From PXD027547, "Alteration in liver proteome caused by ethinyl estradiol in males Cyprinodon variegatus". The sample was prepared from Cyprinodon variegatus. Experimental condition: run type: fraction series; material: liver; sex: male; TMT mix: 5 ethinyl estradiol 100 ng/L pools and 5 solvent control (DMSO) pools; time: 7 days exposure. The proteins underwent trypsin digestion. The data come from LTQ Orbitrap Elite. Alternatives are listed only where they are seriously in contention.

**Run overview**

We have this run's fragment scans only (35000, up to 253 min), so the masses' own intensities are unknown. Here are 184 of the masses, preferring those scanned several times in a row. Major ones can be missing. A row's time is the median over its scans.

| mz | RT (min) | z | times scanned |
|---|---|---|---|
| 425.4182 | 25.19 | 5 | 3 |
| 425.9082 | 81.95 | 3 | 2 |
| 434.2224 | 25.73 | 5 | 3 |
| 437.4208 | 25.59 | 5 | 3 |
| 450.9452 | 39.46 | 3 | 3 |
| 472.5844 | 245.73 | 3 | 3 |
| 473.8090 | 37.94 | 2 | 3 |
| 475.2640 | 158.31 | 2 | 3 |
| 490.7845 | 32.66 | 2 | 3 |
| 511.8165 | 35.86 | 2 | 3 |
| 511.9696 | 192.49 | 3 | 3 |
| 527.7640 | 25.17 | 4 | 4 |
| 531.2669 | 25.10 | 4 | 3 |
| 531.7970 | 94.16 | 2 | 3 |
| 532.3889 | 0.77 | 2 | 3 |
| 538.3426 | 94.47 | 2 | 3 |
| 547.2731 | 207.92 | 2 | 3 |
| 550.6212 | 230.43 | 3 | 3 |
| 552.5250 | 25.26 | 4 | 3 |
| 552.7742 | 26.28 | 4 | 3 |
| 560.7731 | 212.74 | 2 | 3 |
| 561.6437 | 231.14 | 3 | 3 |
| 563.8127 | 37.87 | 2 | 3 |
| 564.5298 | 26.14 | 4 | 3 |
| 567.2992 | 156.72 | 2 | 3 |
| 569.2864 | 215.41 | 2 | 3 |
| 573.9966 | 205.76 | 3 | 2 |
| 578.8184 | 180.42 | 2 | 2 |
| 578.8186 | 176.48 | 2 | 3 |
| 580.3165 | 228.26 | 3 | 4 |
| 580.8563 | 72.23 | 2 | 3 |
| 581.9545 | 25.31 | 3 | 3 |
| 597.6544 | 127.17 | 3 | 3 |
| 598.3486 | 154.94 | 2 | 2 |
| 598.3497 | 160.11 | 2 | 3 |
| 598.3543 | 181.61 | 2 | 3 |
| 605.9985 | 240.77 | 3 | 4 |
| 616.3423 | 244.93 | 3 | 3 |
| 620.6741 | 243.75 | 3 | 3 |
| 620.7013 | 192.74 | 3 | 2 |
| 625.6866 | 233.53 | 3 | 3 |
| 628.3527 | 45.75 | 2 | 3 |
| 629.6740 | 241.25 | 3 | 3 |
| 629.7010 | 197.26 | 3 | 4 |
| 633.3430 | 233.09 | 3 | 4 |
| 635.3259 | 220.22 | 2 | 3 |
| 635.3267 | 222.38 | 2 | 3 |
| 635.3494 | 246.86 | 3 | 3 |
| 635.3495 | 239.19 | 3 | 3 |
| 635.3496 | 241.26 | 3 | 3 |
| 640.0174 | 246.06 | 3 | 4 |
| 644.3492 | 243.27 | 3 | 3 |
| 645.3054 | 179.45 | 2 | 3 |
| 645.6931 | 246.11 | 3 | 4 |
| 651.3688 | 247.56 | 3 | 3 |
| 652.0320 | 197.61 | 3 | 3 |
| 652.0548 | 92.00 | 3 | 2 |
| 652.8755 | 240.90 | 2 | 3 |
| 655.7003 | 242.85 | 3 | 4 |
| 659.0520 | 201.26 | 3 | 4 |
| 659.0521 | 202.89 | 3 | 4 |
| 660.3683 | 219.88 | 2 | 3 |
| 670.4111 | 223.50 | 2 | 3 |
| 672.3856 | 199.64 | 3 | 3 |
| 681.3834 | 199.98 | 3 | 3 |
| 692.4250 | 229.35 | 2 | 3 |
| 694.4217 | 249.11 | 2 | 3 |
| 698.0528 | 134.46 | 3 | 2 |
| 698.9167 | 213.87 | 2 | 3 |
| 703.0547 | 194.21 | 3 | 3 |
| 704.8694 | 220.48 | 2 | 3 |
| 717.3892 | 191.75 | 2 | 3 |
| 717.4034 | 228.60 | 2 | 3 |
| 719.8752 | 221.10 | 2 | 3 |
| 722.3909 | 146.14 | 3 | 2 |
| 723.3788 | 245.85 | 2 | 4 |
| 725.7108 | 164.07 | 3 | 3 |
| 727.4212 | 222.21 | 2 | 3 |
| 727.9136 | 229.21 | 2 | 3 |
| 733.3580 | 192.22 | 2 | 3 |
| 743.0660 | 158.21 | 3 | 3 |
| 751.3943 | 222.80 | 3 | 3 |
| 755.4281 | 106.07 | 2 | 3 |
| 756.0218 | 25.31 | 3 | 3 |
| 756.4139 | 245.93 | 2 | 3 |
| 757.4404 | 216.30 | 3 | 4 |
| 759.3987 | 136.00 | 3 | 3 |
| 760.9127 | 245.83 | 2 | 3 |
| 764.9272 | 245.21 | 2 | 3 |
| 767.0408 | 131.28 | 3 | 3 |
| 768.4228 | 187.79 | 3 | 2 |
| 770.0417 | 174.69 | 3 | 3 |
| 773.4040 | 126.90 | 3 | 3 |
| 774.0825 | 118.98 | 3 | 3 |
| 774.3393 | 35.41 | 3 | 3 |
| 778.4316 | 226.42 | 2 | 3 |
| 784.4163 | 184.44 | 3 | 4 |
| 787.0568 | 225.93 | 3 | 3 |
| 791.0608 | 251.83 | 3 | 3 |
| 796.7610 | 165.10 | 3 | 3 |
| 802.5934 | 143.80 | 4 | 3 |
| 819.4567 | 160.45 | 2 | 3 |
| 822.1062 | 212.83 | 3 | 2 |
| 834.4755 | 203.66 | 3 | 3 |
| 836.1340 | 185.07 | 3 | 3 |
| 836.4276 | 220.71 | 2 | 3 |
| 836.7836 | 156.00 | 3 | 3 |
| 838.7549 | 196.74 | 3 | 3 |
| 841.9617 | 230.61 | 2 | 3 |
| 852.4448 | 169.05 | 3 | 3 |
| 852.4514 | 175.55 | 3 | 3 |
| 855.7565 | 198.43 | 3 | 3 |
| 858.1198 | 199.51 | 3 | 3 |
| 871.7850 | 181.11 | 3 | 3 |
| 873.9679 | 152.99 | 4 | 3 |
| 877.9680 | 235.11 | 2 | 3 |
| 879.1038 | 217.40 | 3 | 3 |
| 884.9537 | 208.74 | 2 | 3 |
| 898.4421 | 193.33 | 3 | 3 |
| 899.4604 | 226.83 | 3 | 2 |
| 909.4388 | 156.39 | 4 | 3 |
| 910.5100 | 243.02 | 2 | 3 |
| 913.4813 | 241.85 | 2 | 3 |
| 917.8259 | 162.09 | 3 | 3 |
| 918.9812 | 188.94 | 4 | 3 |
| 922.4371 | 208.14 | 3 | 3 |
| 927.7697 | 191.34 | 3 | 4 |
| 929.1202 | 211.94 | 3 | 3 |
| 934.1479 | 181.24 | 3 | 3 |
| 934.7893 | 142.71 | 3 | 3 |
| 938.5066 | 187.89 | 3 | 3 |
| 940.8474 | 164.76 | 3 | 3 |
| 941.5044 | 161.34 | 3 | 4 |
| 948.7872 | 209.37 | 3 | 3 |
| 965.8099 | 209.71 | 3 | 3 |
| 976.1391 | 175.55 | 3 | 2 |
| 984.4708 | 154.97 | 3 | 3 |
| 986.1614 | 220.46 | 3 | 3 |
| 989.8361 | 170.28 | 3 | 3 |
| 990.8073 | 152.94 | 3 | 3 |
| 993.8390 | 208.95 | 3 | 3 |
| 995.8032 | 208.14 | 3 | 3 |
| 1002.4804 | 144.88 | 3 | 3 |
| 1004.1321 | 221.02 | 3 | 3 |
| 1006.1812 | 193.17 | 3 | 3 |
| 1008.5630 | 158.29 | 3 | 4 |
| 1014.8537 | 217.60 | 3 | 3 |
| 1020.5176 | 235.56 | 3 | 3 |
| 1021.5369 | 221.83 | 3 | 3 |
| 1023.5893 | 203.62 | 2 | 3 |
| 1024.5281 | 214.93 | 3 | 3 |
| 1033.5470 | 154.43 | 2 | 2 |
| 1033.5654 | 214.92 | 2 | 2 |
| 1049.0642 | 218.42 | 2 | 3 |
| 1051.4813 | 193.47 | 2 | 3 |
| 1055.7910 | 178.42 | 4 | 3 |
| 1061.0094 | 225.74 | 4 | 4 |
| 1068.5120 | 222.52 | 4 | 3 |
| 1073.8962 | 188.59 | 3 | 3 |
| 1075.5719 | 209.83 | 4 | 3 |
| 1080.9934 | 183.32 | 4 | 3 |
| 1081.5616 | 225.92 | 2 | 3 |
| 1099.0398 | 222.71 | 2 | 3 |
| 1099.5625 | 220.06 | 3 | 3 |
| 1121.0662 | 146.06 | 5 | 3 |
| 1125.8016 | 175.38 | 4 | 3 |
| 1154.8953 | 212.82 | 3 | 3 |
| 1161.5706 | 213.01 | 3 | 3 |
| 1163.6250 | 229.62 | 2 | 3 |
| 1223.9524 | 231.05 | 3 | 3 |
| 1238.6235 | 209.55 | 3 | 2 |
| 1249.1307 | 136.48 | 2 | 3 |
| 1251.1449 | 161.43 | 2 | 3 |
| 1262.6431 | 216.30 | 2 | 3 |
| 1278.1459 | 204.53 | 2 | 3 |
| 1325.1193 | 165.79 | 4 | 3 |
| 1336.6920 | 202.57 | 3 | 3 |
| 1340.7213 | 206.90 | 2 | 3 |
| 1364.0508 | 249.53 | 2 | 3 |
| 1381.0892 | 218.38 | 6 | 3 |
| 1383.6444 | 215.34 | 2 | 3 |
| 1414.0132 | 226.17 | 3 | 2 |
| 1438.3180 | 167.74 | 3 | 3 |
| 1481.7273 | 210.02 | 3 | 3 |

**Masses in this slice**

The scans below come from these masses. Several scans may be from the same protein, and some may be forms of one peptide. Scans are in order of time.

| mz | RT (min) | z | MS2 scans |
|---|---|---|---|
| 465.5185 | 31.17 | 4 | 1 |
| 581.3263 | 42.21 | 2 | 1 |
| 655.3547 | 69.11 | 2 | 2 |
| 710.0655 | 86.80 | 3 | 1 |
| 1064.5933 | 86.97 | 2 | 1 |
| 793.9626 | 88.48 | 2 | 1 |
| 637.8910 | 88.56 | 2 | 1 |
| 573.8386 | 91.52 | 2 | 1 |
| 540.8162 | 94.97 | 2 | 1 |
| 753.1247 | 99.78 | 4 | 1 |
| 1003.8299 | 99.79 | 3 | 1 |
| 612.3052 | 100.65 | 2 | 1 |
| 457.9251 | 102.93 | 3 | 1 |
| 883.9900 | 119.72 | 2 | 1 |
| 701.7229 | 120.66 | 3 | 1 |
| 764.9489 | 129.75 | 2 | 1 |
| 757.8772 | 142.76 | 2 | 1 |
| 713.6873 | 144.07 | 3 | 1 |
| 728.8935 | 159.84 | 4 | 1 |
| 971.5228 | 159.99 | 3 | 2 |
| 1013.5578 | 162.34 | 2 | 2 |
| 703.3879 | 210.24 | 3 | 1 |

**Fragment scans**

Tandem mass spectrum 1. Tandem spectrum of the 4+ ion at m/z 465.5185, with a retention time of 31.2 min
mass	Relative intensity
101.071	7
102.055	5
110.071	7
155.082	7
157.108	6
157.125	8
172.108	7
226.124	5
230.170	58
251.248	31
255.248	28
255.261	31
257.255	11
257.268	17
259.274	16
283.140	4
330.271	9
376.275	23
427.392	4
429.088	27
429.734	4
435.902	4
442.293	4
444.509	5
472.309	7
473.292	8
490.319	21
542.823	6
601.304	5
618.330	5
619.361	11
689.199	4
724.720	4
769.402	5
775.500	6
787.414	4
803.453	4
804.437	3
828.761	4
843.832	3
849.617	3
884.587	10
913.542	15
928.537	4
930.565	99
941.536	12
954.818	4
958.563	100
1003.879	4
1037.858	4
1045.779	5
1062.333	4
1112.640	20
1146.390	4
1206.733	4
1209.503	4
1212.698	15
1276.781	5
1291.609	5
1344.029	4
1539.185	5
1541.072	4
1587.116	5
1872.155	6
Peaks accounted for: y1 (376.275), y2 (490.319), y3 (619.361), y5 (804.437), b6 (601.304), b7 (958.563), b9 (1112.640), y2-H2O (472.309), y2-NH3 (473.292), y5-NH3 (787.414), b7-NH3 (941.536), a7 (930.565), PGQ internal (283.140), imm(Q) (101.071), imm(E) (102.055), cleaved tag (230.170)
Call: RQTTGGK[TMT6plex]PGQENK[TMT6plex]
Conf.: firm
Source protein: Y box binding protein 1 (A0A3Q2DM49)

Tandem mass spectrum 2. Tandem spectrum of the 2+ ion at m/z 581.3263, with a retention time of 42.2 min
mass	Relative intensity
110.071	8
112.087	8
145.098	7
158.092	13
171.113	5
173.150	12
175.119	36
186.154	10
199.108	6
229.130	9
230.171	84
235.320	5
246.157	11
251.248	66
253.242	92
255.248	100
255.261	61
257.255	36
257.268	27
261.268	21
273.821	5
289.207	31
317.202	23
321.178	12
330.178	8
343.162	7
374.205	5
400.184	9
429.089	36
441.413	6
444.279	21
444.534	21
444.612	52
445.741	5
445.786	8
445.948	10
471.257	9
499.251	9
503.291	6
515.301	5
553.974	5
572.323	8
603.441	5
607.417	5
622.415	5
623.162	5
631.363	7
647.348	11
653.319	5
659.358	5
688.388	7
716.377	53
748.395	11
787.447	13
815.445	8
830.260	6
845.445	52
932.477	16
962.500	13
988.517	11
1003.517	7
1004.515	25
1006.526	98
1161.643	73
Peaks accounted for: y1 (175.119), y2 (246.157), y5 (503.291), y7 (647.348), y8 (748.395), y9 (845.445), b1 (317.202), b3 (515.301), b4 (572.323), b5 (659.358), b6 (716.377), b7 (815.445), y1-NH3 (158.092), y2-NH3 (229.130), y3-NH3 (330.178), a1 (289.207), a5 (631.363), a7 (787.447), parent (1161.643), PTGS internal (343.162), PTGSG internal (400.184), PTGSGV internal (499.251), imm(R-NH3) (112.087), cleaved tag (230.171)
Call: [TMT6plex]-SPTGSGVTAR
Conf.: firm
Source protein: trans-L-3-hydroxyproline dehydratase (A0A3Q2DJ35)

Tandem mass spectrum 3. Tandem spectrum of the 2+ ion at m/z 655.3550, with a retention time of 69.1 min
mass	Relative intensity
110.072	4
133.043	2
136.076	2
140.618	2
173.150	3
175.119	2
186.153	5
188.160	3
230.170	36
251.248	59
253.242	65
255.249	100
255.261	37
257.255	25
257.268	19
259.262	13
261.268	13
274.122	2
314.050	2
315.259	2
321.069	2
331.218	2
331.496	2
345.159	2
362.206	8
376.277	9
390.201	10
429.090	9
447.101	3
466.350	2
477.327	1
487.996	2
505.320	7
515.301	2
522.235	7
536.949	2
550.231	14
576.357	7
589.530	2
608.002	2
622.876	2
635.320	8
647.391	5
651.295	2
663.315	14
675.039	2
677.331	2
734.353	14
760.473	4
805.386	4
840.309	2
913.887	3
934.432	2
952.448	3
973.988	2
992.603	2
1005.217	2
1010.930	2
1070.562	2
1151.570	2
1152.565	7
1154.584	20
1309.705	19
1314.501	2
Peaks accounted for: y1 (376.277), y2 (505.320), y3 (576.357), y4 (647.391), y5 (760.473), b1 (390.201), b2 (550.231), b3 (663.315), b4 (734.353), b5 (805.386), b6 (934.432), a1 (362.206), a2 (522.235), a3 (635.320), parent (1309.705), imm(C(cam)) (133.043), cleaved tag (230.170)
Call: [TMT6plex]-C[Carbamidomethyl]C[Carbamidomethyl]LAAEK[TMT6plex]
Conf.: firm
Source protein: Complement C4B (Chido/Rodgers blood group) (A0A3Q2CNM6)

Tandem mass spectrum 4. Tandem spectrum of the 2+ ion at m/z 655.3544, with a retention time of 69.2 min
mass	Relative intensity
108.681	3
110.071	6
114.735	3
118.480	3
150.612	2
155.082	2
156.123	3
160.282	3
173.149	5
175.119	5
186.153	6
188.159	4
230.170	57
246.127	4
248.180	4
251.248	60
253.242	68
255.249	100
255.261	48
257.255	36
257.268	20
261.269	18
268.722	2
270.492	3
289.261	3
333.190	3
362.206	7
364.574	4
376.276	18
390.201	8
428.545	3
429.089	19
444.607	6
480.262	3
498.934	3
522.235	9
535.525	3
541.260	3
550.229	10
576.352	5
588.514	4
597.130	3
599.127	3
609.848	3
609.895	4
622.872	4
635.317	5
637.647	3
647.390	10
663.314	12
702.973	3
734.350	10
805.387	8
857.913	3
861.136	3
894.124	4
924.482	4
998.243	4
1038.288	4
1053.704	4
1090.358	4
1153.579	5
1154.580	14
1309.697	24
The same precursor as scan 3 and at about the same time. The peaks in common include scan 3's b1, b2, b3, b4, b5, y1, y3 and y4.
Peaks accounted for: y1 (376.276), y3 (576.352), y4 (647.390), b1 (390.201), b2 (550.229), b3 (663.314), b4 (734.350), b5 (805.387), a1 (362.206), a2 (522.235), a3 (635.317), parent (1309.697), cleaved tag (230.170)
Call: [TMT6plex]-C[Carbamidomethyl]C[Carbamidomethyl]LAAEK[TMT6plex]
Conf.: good
Source protein: Complement C4B (Chido/Rodgers blood group) (A0A3Q2CNM6)

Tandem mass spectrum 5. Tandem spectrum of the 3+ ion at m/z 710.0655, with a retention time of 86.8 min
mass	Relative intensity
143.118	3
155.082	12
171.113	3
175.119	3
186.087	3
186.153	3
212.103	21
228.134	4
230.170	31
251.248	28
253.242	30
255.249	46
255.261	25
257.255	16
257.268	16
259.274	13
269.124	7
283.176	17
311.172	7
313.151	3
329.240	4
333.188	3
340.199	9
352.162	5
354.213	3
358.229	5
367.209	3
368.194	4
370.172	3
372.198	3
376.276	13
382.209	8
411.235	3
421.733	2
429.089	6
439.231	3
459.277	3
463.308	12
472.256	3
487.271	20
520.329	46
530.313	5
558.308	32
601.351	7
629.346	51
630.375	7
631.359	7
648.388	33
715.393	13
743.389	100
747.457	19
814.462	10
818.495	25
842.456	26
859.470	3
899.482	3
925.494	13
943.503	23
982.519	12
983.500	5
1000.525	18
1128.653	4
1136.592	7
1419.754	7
Peaks accounted for: y1 (376.276), y2 (463.308), y3 (520.329), y4 (648.388), y5 (747.457), y6 (818.495), y10 (1128.653), b2 (358.229), b3 (487.271), b4 (558.308), b5 (629.346), b6 (743.389), b7 (842.456), b8 (943.503), b9 (1000.525), y4-H2O (630.375), y4-NH3 (631.359), b8-H2O (925.494), b9-H2O (982.519), b9-NH3 (983.500), b11-H2O (1136.592), a4 (530.313), a5 (601.351), a6 (715.393), a7 (814.462), VA-CO internal (143.118), GP internal (155.082), VA internal (171.113), AN internal (186.087), GPG internal (212.103), VQ internal (228.134), GPGG internal (269.124), PGGV internal (311.172), TGPG internal (313.151), PGGVA internal (382.209), cleaved tag (230.170)
Call: [TMT6plex]-GAEAANVTGPGGVAVQGSK[TMT6plex]
Conf.: firm
Source protein: Y box binding protein 1 (A0A3Q2DM49)

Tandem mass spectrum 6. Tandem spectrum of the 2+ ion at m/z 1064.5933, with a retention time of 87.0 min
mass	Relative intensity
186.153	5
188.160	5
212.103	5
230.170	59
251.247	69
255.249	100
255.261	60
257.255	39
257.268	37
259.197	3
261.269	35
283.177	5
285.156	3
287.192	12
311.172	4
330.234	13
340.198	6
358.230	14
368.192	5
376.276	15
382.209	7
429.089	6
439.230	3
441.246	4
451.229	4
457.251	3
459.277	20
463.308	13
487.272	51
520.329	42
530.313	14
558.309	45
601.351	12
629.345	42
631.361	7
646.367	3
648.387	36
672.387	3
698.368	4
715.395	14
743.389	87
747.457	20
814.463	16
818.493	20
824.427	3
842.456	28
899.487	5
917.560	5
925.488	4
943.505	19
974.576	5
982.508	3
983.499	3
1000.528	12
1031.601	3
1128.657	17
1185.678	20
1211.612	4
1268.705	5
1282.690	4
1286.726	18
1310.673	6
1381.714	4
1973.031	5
Same neutral mass as scan 5, in a different charge state and at about the same time. Recurring here: scan 5's b9, y1, y2, y3, y4, y5, y6 and y10.
Peaks accounted for: y1 (376.276), y2 (463.308), y3 (520.329), y4 (648.387), y5 (747.457), y6 (818.493), y7 (917.560), y8 (974.576), y9 (1031.601), y10 (1128.657), y11 (1185.678), y12 (1286.726), b1 (287.192), b2 (358.230), b3 (487.272), b4 (558.309), b5 (629.345), b6 (743.389), b7 (842.456), b8 (943.505), b9 (1000.528), b12 (1211.612), y4-NH3 (631.361), y12-H2O (1268.705), b8-H2O (925.488), b9-H2O (982.508), b9-NH3 (983.499), a1 (259.197), a2 (330.234), a3 (459.277), a4 (530.313), a5 (601.351), a6 (715.395), a7 (814.463), GPG internal (212.103), ANV internal (285.156), PGGV internal (311.172), PGGVA internal (382.209), cleaved tag (230.170)
Call: [TMT6plex]-GAEAANVTGPGGVAVQGSK[TMT6plex]
Conf.: firm
Source protein: Y box binding protein 1 (A0A3Q2DM49)

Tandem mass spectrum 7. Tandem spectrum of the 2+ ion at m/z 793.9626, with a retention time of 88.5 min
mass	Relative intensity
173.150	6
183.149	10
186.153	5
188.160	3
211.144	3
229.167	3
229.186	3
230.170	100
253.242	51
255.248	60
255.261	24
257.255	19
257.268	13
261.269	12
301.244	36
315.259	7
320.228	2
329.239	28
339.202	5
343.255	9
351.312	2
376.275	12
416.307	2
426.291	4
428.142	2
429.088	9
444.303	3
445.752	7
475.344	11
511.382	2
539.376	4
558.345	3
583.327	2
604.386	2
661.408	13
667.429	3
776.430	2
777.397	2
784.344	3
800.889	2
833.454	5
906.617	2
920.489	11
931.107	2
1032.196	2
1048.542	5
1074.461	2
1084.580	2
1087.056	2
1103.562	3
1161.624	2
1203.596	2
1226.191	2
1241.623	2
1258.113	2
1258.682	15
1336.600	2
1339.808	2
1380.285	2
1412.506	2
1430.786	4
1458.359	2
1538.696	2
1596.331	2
Peaks accounted for: y1 (376.275), y2 (475.344), y3 (604.386), y4 (661.408), y5 (776.430), y6 (833.454), y7 (920.489), y8 (1048.542), y9 (1161.624), y10 (1258.682), b1 (329.239), b2 (426.291), b3 (539.376), b4 (667.429), a1 (301.244), a3 (511.382), PIQ internal (339.202), cleaved tag (230.170)
Call: [TMT6plex]-VPIQSGDGEVK[TMT6plex]
Conf.: firm
Source protein: Macroglobulin domain-containing protein (A0A3Q2DDH6)

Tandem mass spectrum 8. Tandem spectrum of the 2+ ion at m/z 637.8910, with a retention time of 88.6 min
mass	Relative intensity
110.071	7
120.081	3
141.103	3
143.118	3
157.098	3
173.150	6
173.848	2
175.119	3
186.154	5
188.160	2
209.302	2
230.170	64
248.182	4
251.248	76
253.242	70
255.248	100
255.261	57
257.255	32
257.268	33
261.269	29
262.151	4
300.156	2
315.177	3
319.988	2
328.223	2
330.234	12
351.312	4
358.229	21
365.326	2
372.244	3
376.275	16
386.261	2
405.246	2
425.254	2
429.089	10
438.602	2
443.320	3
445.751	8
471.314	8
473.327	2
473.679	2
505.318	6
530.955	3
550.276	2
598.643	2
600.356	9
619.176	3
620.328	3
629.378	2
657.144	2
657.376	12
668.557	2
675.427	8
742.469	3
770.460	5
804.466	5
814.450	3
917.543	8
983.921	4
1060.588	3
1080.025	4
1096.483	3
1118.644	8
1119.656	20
Peaks accounted for: y1 (376.275), y2 (505.318), y4 (675.427), y5 (804.466), y6 (917.543), b1 (358.229), b2 (471.314), b3 (600.356), b4 (657.376), b5 (770.460), a1 (330.234), a2 (443.320), a5 (742.469), parent-NH3++ (629.378), cleaved tag (230.170)
Call: [TMT6plex]-QIEGLEK[TMT6plex]
Conf.: fair
Source protein: Unconventional myosin-VI (A0A3Q2CIV2), if the peptide is right

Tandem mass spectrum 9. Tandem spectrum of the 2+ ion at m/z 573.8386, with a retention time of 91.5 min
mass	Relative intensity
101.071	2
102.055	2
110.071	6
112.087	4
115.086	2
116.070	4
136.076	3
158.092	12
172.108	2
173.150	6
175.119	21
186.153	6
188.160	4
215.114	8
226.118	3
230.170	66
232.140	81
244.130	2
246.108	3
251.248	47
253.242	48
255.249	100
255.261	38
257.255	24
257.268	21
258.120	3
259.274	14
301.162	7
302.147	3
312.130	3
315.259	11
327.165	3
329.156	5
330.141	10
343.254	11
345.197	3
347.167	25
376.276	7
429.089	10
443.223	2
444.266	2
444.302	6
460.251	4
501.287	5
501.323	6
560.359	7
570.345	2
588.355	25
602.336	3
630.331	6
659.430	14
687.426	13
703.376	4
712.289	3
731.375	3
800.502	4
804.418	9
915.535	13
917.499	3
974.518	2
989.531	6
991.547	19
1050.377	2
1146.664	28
Peaks accounted for: y1 (175.119), y2 (232.140), y3 (347.167), y4 (460.251), y7 (703.376), y8 (804.418), b1 (343.254), b2 (444.302), b3 (501.323), b4 (588.355), b5 (687.426), b6 (800.502), b7 (915.535), y1-NH3 (158.092), y2-NH3 (215.114), y3-H2O (329.156), y3-NH3 (330.141), y4-NH3 (443.223), b4-H2O (570.345), a1 (315.259), a4 (560.359), a5 (659.430), parent (1146.664), GSV-H2O internal (226.118), GSV internal (244.130), TGS internal (246.108), imm(R-NH3) (112.087), cleaved tag (230.170)
Call: [TMT6plex]-LTGSVLN[Deamidated]GR
Conf.: firm
Source protein: Complement C4B (Chido/Rodgers blood group) (A0A3Q2CNM6)

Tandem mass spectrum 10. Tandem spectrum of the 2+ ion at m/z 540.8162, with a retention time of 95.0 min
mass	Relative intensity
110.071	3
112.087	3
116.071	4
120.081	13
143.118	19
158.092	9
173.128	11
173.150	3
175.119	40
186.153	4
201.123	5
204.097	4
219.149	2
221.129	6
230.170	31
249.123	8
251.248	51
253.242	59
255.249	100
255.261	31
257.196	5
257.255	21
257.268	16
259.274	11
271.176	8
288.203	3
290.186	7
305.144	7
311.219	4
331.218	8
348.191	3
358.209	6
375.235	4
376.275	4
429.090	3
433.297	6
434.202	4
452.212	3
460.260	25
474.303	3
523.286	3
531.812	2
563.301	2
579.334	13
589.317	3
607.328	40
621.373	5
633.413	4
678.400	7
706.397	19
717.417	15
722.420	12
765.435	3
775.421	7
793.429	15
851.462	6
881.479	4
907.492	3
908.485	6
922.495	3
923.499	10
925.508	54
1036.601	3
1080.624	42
Peaks accounted for: y1 (175.119), y2 (288.203), y3 (375.235), y4 (474.303), y5 (621.373), y6 (722.420), b2 (460.260), b3 (607.328), b4 (706.397), b5 (793.429), y1-NH3 (158.092), y2-NH3 (271.176), y3-NH3 (358.209), b3-H2O (589.317), b5-H2O (775.421), a1 (331.218), a3 (579.334), a4 (678.400), a5 (765.435), parent-H2O++ (531.812), parent (1080.624), TFV internal (348.191), imm(R-NH3) (112.087), imm(F) (120.081), cleaved tag (230.170)
Call: [TMT6plex]-ETFVSLR
Conf.: firm
Source protein: Complement C4B (Chido/Rodgers blood group) (A0A3Q2CNM6)

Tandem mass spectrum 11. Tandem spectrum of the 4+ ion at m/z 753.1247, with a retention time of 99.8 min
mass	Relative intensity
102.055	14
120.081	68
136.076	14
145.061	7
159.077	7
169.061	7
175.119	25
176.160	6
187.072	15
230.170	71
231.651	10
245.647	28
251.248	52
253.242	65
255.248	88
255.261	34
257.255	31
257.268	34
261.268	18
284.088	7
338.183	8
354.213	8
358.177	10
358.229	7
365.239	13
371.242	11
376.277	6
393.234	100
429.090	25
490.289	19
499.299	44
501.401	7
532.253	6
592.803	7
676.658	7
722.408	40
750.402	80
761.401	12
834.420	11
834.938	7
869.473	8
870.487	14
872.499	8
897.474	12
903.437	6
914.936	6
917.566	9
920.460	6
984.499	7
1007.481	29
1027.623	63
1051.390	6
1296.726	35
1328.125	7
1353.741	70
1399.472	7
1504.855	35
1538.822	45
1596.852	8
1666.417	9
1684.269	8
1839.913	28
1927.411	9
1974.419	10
Peaks accounted for: y1 (175.119), y3 (371.242), y7 (1027.623), y10 (1296.726), y11 (1353.741), y13 (1538.822), y16 (1839.913), y16++ (920.460), b1 (393.234), b2 (490.289), b4 (750.402), b5 (897.474), b6 (984.499), y3-NH3 (354.213), y13-NH3++ (761.401), a1 (365.239), a4 (722.408), a5 (869.473), SG internal (145.061), GE-CO internal (159.077), GE-H2O internal (169.061), GE internal (187.072), PPY internal (358.177), imm(E) (102.055), imm(F) (120.081), imm(Y) (136.076), cleaved tag (230.170)
Call: [TMT6plex]-YPPYFSGEGDEGQGGPDQGNK[TMT6plex]PVR
Conf.: firm
Source protein: Y box binding protein 1 (A0A3Q2DM49)

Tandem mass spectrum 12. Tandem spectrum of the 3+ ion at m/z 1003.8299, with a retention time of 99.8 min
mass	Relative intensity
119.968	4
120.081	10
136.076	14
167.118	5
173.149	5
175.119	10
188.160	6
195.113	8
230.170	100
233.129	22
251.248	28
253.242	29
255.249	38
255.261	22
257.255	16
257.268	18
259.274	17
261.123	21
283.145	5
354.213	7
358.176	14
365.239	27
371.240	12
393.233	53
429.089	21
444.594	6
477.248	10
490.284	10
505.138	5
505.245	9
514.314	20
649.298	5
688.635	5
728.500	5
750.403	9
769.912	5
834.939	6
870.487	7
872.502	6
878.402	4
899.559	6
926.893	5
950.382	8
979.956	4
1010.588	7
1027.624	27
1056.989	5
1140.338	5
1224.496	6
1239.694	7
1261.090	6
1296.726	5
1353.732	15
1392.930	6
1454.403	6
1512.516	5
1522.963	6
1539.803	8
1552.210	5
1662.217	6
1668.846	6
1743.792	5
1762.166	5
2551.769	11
Same neutral mass as scan 11, at another charge and at about the same time. The peaks in common include scan 11's b1, b2, b4, y1, y3, y7, y10 and y11.
Peaks accounted for: y1 (175.119), y3 (371.240), y4 (728.500), y6 (899.559), y7 (1027.624), y7++ (514.314), y9 (1239.694), y10 (1296.726), y11 (1353.732), y13++ (769.912), y19++ (1056.989), b1 (393.233), b2 (490.284), b4 (750.403), y3-NH3 (354.213), y7-NH3 (1010.588), a1 (365.239), PPY internal (358.176), PPYF internal (505.245), PPYFSG internal (649.298), imm(F) (120.081), imm(Y) (136.076), cleaved tag (230.170)
Call: [TMT6plex]-YPPYFSGEGDEGQGGPDQGNK[TMT6plex]PVR
Conf.: firm
Source protein: Y box binding protein 1 (A0A3Q2DM49)

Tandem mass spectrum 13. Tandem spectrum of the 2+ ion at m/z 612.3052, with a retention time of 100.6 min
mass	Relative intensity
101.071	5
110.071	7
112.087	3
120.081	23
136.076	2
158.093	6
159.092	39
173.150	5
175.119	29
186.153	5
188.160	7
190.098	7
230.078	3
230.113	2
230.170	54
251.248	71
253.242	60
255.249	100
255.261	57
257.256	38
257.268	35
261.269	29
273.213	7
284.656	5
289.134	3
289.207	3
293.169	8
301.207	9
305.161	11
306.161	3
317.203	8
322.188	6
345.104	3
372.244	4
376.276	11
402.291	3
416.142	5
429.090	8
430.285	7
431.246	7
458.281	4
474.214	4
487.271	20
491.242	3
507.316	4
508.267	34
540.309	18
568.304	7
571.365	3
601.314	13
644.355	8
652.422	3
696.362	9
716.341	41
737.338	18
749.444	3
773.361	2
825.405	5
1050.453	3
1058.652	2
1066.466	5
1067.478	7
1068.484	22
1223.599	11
Peaks accounted for: y1 (175.119), y2 (322.188), y3 (508.267), y5 (737.338), b1 (301.207), b2 (372.244), b3 (487.271), b4 (601.314), b5 (716.341), y1-NH3 (158.093), y2-NH3 (305.161), y3-NH3 (491.242), a1 (273.213), parent (1223.599), DND internal (345.104), ADND internal (416.142), imm(R-NH3) (112.087), imm(F) (120.081), imm(W) (159.092), cleaved tag (230.170)
Call: [TMT6plex]-AADNDWFR
Conf.: firm
Source protein: Ubiquitin-fold modifier-conjugating enzyme 1 (A0A3Q2EIE1)

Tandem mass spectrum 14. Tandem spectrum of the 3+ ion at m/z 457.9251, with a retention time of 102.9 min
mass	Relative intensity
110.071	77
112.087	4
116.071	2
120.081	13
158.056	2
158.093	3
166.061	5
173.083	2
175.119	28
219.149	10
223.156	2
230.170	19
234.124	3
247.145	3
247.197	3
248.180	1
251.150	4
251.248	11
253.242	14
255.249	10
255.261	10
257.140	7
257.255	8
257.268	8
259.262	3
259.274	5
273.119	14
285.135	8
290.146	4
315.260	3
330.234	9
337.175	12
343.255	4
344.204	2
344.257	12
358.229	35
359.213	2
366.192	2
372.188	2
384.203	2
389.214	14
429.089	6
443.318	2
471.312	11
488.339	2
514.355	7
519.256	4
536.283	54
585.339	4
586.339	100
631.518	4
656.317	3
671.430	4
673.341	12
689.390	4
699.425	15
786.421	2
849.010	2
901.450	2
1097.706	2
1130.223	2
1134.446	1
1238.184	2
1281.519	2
Peaks accounted for: y1 (175.119), y2 (290.146), y3 (389.214), y4 (536.283), y5 (673.341), y5++ (337.175), y6 (786.421), y7 (901.450), b1 (358.229), b2 (471.312), b3 (586.339), b4 (699.425), y1-NH3 (158.093), y2-NH3 (273.119), y3-NH3 (372.188), y4-NH3 (519.256), y5-NH3 (656.317), a1 (330.234), a2 (443.318), a4 (671.430), FV-CO internal (219.149), LH-CO internal (223.156), FV internal (247.145), LH internal (251.150), HF-CO internal (257.140), HF internal (285.135), HFV internal (384.203), imm(H) (110.071), imm(R-NH3) (112.087), imm(F) (120.081), cleaved tag (230.170)
Call: [TMT6plex]-QLDLHFVDR
Conf.: firm
Source protein: Cytochrome P450 family 27 subfamily A member 1 (A0A3Q2DJ12)

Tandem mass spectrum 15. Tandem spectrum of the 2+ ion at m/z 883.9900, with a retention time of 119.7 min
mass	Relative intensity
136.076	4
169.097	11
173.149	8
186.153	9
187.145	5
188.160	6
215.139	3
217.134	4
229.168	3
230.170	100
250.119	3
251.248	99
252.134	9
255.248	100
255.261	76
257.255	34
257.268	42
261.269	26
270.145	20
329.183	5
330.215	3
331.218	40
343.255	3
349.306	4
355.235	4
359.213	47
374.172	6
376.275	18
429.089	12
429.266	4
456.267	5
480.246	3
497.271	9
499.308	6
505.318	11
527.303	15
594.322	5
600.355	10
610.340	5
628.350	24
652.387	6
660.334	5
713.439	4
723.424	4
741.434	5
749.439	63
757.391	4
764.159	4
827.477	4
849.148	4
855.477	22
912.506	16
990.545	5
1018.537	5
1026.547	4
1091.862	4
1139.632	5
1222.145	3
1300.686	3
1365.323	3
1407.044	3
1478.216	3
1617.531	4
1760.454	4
Peaks accounted for: y1 (376.275), y2 (505.318), y3 (652.387), y4 (749.439), y5 (912.506), y6 (1026.547), y7 (1139.632), b1 (359.213), b2 (456.267), b3 (527.303), b4 (628.350), b5 (741.434), b6 (855.477), b7 (1018.537), b4-H2O (610.340), b5-H2O (723.424), a1 (331.218), a3 (499.308), a4 (600.355), a5 (713.439), a6 (827.477), a7 (990.545), PAT-H2O internal (252.134), PAT internal (270.145), TIN internal (329.183), PFE internal (374.172), PATIN internal (497.271), PATINY internal (660.334), imm(Y) (136.076), cleaved tag (230.170)
Call: [TMT6plex]-EPATINYPFEK[TMT6plex]
Conf.: firm
Source protein: NADH dehydrogenase [ubiquinone] iron-sulfur protein 8, mitochondrial (A0A3Q2DET6)

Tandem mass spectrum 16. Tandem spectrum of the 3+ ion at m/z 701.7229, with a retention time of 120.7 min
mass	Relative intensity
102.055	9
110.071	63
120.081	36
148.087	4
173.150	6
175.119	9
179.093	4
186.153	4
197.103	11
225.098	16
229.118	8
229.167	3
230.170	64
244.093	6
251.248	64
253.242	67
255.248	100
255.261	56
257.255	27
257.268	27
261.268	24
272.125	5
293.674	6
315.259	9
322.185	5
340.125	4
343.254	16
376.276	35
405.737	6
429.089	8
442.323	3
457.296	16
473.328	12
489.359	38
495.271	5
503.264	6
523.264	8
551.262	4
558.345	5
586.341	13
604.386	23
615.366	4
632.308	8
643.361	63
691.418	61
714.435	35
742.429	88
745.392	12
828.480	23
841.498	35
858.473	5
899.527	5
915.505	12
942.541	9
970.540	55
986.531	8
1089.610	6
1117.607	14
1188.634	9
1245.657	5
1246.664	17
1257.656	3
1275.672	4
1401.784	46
Peaks accounted for: y1 (376.276), y2 (489.359), y3 (604.386), y4 (691.418), y5 (828.480), y6 (915.505), b1 (343.254), b2 (457.296), b3 (586.341), b4 (643.361), b5 (742.429), b6 (841.498), b7 (970.540), b8 (1117.607), b10 (1275.672), y5-H2O++ (405.737), b10-H2O (1257.656), a1 (315.259), a3 (558.345), a4 (615.366), a5 (714.435), a7 (942.541), a8 (1089.610), SH-CO internal (197.103), SH internal (225.098), VE internal (229.118), NE internal (244.093), HSD internal (340.125), imm(E) (102.055), imm(H) (110.071), imm(F) (120.081), cleaved tag (230.170)
Call: [TMT6plex]-LNEGVVEFASHSDLK[TMT6plex]
Conf.: firm
Source protein: Serine/arginine-rich splicing factor 5 (A0A3Q2D7B0)

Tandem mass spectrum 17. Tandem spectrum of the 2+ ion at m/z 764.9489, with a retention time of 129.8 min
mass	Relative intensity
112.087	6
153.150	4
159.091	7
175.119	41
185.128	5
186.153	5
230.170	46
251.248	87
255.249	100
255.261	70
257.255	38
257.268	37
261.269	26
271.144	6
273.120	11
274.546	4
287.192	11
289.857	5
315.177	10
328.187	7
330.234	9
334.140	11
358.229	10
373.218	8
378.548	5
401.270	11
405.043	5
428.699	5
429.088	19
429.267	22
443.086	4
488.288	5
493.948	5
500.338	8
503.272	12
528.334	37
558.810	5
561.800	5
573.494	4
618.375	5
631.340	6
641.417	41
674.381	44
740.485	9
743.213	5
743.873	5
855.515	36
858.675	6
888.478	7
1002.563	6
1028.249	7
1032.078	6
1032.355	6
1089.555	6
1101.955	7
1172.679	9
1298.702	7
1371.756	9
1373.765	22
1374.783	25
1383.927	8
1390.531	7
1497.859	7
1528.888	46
Peaks accounted for: y1 (175.119), y6 (674.381), y8 (888.478), b1 (287.192), b2 (358.229), b3 (429.267), b4 (528.334), b5 (641.417), b6 (740.485), b7 (855.515), y2-NH3 (273.120), a2 (330.234), a3 (401.270), a4 (500.338), parent (1528.888), IVD internal (328.187), imm(R-NH3) (112.087), cleaved tag (230.170)
Call: [TMT6plex]-GAAVIVDIATVDR
Conf.: firm
Source protein: UDP-glucuronosyltransferase (A0A3Q2DWM5)

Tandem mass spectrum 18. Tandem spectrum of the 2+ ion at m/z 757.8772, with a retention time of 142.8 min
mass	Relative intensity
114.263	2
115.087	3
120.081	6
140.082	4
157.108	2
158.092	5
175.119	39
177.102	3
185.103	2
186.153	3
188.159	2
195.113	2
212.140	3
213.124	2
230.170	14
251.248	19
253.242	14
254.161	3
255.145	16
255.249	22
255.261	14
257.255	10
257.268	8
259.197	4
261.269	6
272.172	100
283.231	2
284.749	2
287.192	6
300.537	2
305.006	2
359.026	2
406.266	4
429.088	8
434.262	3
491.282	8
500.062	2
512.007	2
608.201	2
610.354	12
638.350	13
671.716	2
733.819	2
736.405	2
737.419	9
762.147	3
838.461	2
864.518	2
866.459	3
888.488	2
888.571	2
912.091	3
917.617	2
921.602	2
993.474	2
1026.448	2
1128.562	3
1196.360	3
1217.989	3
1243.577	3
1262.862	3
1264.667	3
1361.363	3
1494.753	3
Peaks accounted for: y1 (175.119), y2 (272.172), b1 (287.192), b2 (434.262), b3 (491.282), b4 (638.350), b5 (737.419), b6 (866.459), b8 (1128.562), b9 (1243.577), y1-H2O (157.108), y1-NH3 (158.092), y2-H2O (254.161), y2-NH3 (255.145), a1 (259.197), a2 (406.266), a4 (610.354), a6 (838.461), imm(F) (120.081), cleaved tag (230.170)
Call: [TMT6plex]-GFGFVEFDDPR
Conf.: firm
Source protein: Serine/arginine-rich splicing factor 5 (A0A3Q2D7B0)

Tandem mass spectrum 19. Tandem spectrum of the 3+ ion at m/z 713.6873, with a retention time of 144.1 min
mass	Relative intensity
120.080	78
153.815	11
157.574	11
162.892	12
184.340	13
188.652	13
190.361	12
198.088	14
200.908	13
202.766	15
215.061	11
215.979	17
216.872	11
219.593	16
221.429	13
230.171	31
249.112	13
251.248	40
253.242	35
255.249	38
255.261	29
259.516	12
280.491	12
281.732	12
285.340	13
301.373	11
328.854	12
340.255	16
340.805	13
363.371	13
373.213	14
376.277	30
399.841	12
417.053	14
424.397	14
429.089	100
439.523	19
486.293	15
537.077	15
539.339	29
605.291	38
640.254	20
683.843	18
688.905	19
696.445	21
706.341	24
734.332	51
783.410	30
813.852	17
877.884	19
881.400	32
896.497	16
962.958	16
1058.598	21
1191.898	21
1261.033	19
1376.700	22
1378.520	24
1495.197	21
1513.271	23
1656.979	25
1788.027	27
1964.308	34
Peaks accounted for: y1 (376.277), y2 (539.339), y4 (783.410), y5 (896.497), b3 (605.291), b4 (734.332), b5 (881.400), a4 (706.341), imm(F) (120.080), cleaved tag (230.171)
Call: [TMT6plex]-TC[Carbamidomethyl]NEFNTFIDEYK[TMT6plex]
Conf.: firm
Source protein: Complement C4B (Chido/Rodgers blood group) (A0A3Q2CNM6)

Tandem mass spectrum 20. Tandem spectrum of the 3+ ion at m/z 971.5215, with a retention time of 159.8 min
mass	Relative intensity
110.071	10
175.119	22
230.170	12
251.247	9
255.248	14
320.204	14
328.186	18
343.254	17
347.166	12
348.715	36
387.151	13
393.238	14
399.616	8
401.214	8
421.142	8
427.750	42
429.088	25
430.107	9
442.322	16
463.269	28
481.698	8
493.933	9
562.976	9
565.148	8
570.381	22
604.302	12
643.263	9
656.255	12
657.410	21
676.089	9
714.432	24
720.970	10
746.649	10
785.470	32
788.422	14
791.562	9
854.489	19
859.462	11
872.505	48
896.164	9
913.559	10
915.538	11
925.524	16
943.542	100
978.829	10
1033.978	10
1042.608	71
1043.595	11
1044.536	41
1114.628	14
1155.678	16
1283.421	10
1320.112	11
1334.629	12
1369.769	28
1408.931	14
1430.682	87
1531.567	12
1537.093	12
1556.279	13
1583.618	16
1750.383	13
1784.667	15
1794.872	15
Peaks accounted for: y1 (175.119), y3 (347.166), y6 (604.302), y8 (788.422), y9 (859.462), y11 (1044.536), y15 (1430.682), b1 (343.254), b2 (442.322), b3 (570.381), b4 (657.410), b5 (714.432), b6 (785.470), b7 (872.505), b8 (943.542), b9 (1042.608), b10 (1155.678), b7-H2O (854.489), b8-H2O (925.524), a8 (915.538), IVD internal (328.186), PSSD internal (387.151), cleaved tag (230.170)
Call: [TMT6plex]-LVQSGASAVIVDLPSSDGQALAGSLGDR
Conf.: firm
Source protein: 3-hydroxyacyl-CoA dehydrogenase type-2 (A0A3Q2DZR4)

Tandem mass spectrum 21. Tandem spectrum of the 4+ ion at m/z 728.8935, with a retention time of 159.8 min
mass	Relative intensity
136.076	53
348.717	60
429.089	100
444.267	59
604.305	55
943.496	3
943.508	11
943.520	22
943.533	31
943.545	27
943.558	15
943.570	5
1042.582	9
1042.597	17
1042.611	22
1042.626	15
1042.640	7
The same neutral mass as scan 20, at another charge and at about the same time. Recurring here: that scan's b8, b9 and y6.
Peaks accounted for: y6 (604.305), b8 (943.545), b9 (1042.611)
Call: [TMT6plex]-LVQSGASAVIVDLPSSDGQALAGSLGDR
Conf.: tentative
Source protein: 3-hydroxyacyl-CoA dehydrogenase type-2 (A0A3Q2DZR4), if the peptide is right

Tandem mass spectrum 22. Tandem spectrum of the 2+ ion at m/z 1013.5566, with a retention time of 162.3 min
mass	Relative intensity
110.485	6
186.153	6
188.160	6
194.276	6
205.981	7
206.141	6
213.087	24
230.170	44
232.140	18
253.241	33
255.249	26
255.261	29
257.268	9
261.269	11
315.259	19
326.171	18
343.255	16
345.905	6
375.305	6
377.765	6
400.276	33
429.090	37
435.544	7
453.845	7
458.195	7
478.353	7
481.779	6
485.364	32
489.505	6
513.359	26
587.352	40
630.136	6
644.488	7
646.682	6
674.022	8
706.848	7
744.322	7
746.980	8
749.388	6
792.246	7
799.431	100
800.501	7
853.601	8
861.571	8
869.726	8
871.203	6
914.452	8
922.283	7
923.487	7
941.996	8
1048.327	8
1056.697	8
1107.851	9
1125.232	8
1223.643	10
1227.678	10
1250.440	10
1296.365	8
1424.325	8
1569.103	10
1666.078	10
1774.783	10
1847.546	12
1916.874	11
Peaks accounted for: y2 (232.140), y5 (587.352), y7 (799.431), y8 (914.452), b1 (343.255), b2 (400.276), b3 (513.359), b11 (1227.678), a1 (315.259), a3 (485.364), PDI internal (326.171), cleaved tag (230.170)
Call: [TMT6plex]-IGIIGGSGLDDPDILEGR
Conf.: good
Source protein: S-methyl-5'-thioadenosine phosphorylase (MTAP, A0A3Q2G5P3)

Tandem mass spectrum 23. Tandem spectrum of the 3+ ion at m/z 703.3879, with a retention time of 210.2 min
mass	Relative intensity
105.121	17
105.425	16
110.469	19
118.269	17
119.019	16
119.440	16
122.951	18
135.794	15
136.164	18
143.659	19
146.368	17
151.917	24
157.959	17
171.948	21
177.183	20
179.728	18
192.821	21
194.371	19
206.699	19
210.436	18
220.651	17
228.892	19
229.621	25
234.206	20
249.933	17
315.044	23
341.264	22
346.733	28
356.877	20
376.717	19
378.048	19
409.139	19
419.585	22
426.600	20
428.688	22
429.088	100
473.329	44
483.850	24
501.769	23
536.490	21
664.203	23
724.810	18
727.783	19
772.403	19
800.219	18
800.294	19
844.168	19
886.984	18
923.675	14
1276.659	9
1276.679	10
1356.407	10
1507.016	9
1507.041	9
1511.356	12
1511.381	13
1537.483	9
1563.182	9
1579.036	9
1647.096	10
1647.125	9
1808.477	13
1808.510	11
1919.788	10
Peaks accounted for: -
Call: none found

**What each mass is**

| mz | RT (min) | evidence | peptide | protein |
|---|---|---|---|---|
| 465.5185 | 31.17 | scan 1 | RQTTGGK[TMT6plex]PGQENK[TMT6plex] | Y box binding protein 1 (A0A3Q2DM49) |
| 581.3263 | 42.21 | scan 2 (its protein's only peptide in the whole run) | [TMT6plex]-SPTGSGVTAR | trans-L-3-hydroxyproline dehydratase (A0A3Q2DJ35) (rests on one peptide) |
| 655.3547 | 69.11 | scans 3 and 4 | [TMT6plex]-C[Carbamidomethyl]C[Carbamidomethyl]LAAEK[TMT6plex] | Complement C4B (Chido/Rodgers blood group) (A0A3Q2CNM6) |
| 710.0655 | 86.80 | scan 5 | [TMT6plex]-GAEAANVTGPGGVAVQGSK[TMT6plex] | Y box binding protein 1 (A0A3Q2DM49) |
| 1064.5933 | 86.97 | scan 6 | [TMT6plex]-GAEAANVTGPGGVAVQGSK[TMT6plex] | Y box binding protein 1 (A0A3Q2DM49) |
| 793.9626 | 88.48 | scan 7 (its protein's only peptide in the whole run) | [TMT6plex]-VPIQSGDGEVK[TMT6plex] | Macroglobulin domain-containing protein (A0A3Q2DDH6) (rests on one peptide) |
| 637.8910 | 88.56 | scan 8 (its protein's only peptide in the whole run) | [TMT6plex]-QIEGLEK[TMT6plex] (uncertain) | Unconventional myosin-VI (A0A3Q2CIV2), if the peptide is right (rests on one peptide) |
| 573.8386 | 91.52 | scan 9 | [TMT6plex]-LTGSVLN[Deamidated]GR | Complement C4B (Chido/Rodgers blood group) (A0A3Q2CNM6) |
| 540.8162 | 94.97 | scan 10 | [TMT6plex]-ETFVSLR | Complement C4B (Chido/Rodgers blood group) (A0A3Q2CNM6) |
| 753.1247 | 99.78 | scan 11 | [TMT6plex]-YPPYFSGEGDEGQGGPDQGNK[TMT6plex]PVR | Y box binding protein 1 (A0A3Q2DM49) |
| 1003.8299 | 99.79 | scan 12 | [TMT6plex]-YPPYFSGEGDEGQGGPDQGNK[TMT6plex]PVR | Y box binding protein 1 (A0A3Q2DM49) |
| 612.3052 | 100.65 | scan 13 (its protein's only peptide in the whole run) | [TMT6plex]-AADNDWFR | Ubiquitin-fold modifier-conjugating enzyme 1 (A0A3Q2EIE1) (rests on one peptide) |
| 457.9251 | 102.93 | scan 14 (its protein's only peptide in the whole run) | [TMT6plex]-QLDLHFVDR | Cytochrome P450 family 27 subfamily A member 1 (A0A3Q2DJ12) (rests on one peptide) |
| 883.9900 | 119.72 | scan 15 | [TMT6plex]-EPATINYPFEK[TMT6plex] | NADH dehydrogenase [ubiquinone] iron-sulfur protein 8, mitochondrial (A0A3Q2DET6) |
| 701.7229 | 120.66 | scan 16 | [TMT6plex]-LNEGVVEFASHSDLK[TMT6plex] | Serine/arginine-rich splicing factor 5 (A0A3Q2D7B0) |
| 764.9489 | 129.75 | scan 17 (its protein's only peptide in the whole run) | [TMT6plex]-GAAVIVDIATVDR | UDP-glucuronosyltransferase (A0A3Q2DWM5) (rests on one peptide) |
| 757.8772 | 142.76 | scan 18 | [TMT6plex]-GFGFVEFDDPR | Serine/arginine-rich splicing factor 5 (A0A3Q2D7B0) |
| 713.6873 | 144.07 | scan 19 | [TMT6plex]-TC[Carbamidomethyl]NEFNTFIDEYK[TMT6plex] | Complement C4B (Chido/Rodgers blood group) (A0A3Q2CNM6) |
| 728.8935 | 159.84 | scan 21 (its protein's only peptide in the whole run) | [TMT6plex]-LVQSGASAVIVDLPSSDGQALAGSLGDR (uncertain) | 3-hydroxyacyl-CoA dehydrogenase type-2 (A0A3Q2DZR4), if the peptide is right (rests on one peptide) |
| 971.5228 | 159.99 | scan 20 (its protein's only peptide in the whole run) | [TMT6plex]-LVQSGASAVIVDLPSSDGQALAGSLGDR | 3-hydroxyacyl-CoA dehydrogenase type-2 (A0A3Q2DZR4) (rests on one peptide) |
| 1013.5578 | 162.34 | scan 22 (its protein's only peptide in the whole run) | [TMT6plex]-IGIIGGSGLDDPDILEGR | MTAP (rests on one peptide) |
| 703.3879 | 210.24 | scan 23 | unlabelled | - |

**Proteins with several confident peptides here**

- Scans 1, 5, 6, 11 and 12: 3 peptides of Y box binding protein 1 (A0A3Q2DM49). These scans cover residues 100-118, 187-210 and 263-275 of its 299 residues.
- Scans 3, 4, 9, 10 and 19: 4 peptides of Complement C4B (Chido/Rodgers blood group) (A0A3Q2CNM6). These scans cover residues 287-295, 708-714, 805-811 and 1672-1684 of its 1690 residues.
- Scans 16 and 18: 2 peptides of Serine/arginine-rich splicing factor 5 (A0A3Q2D7B0). These scans cover residues 38-48 and 150-164 of its 325 residues.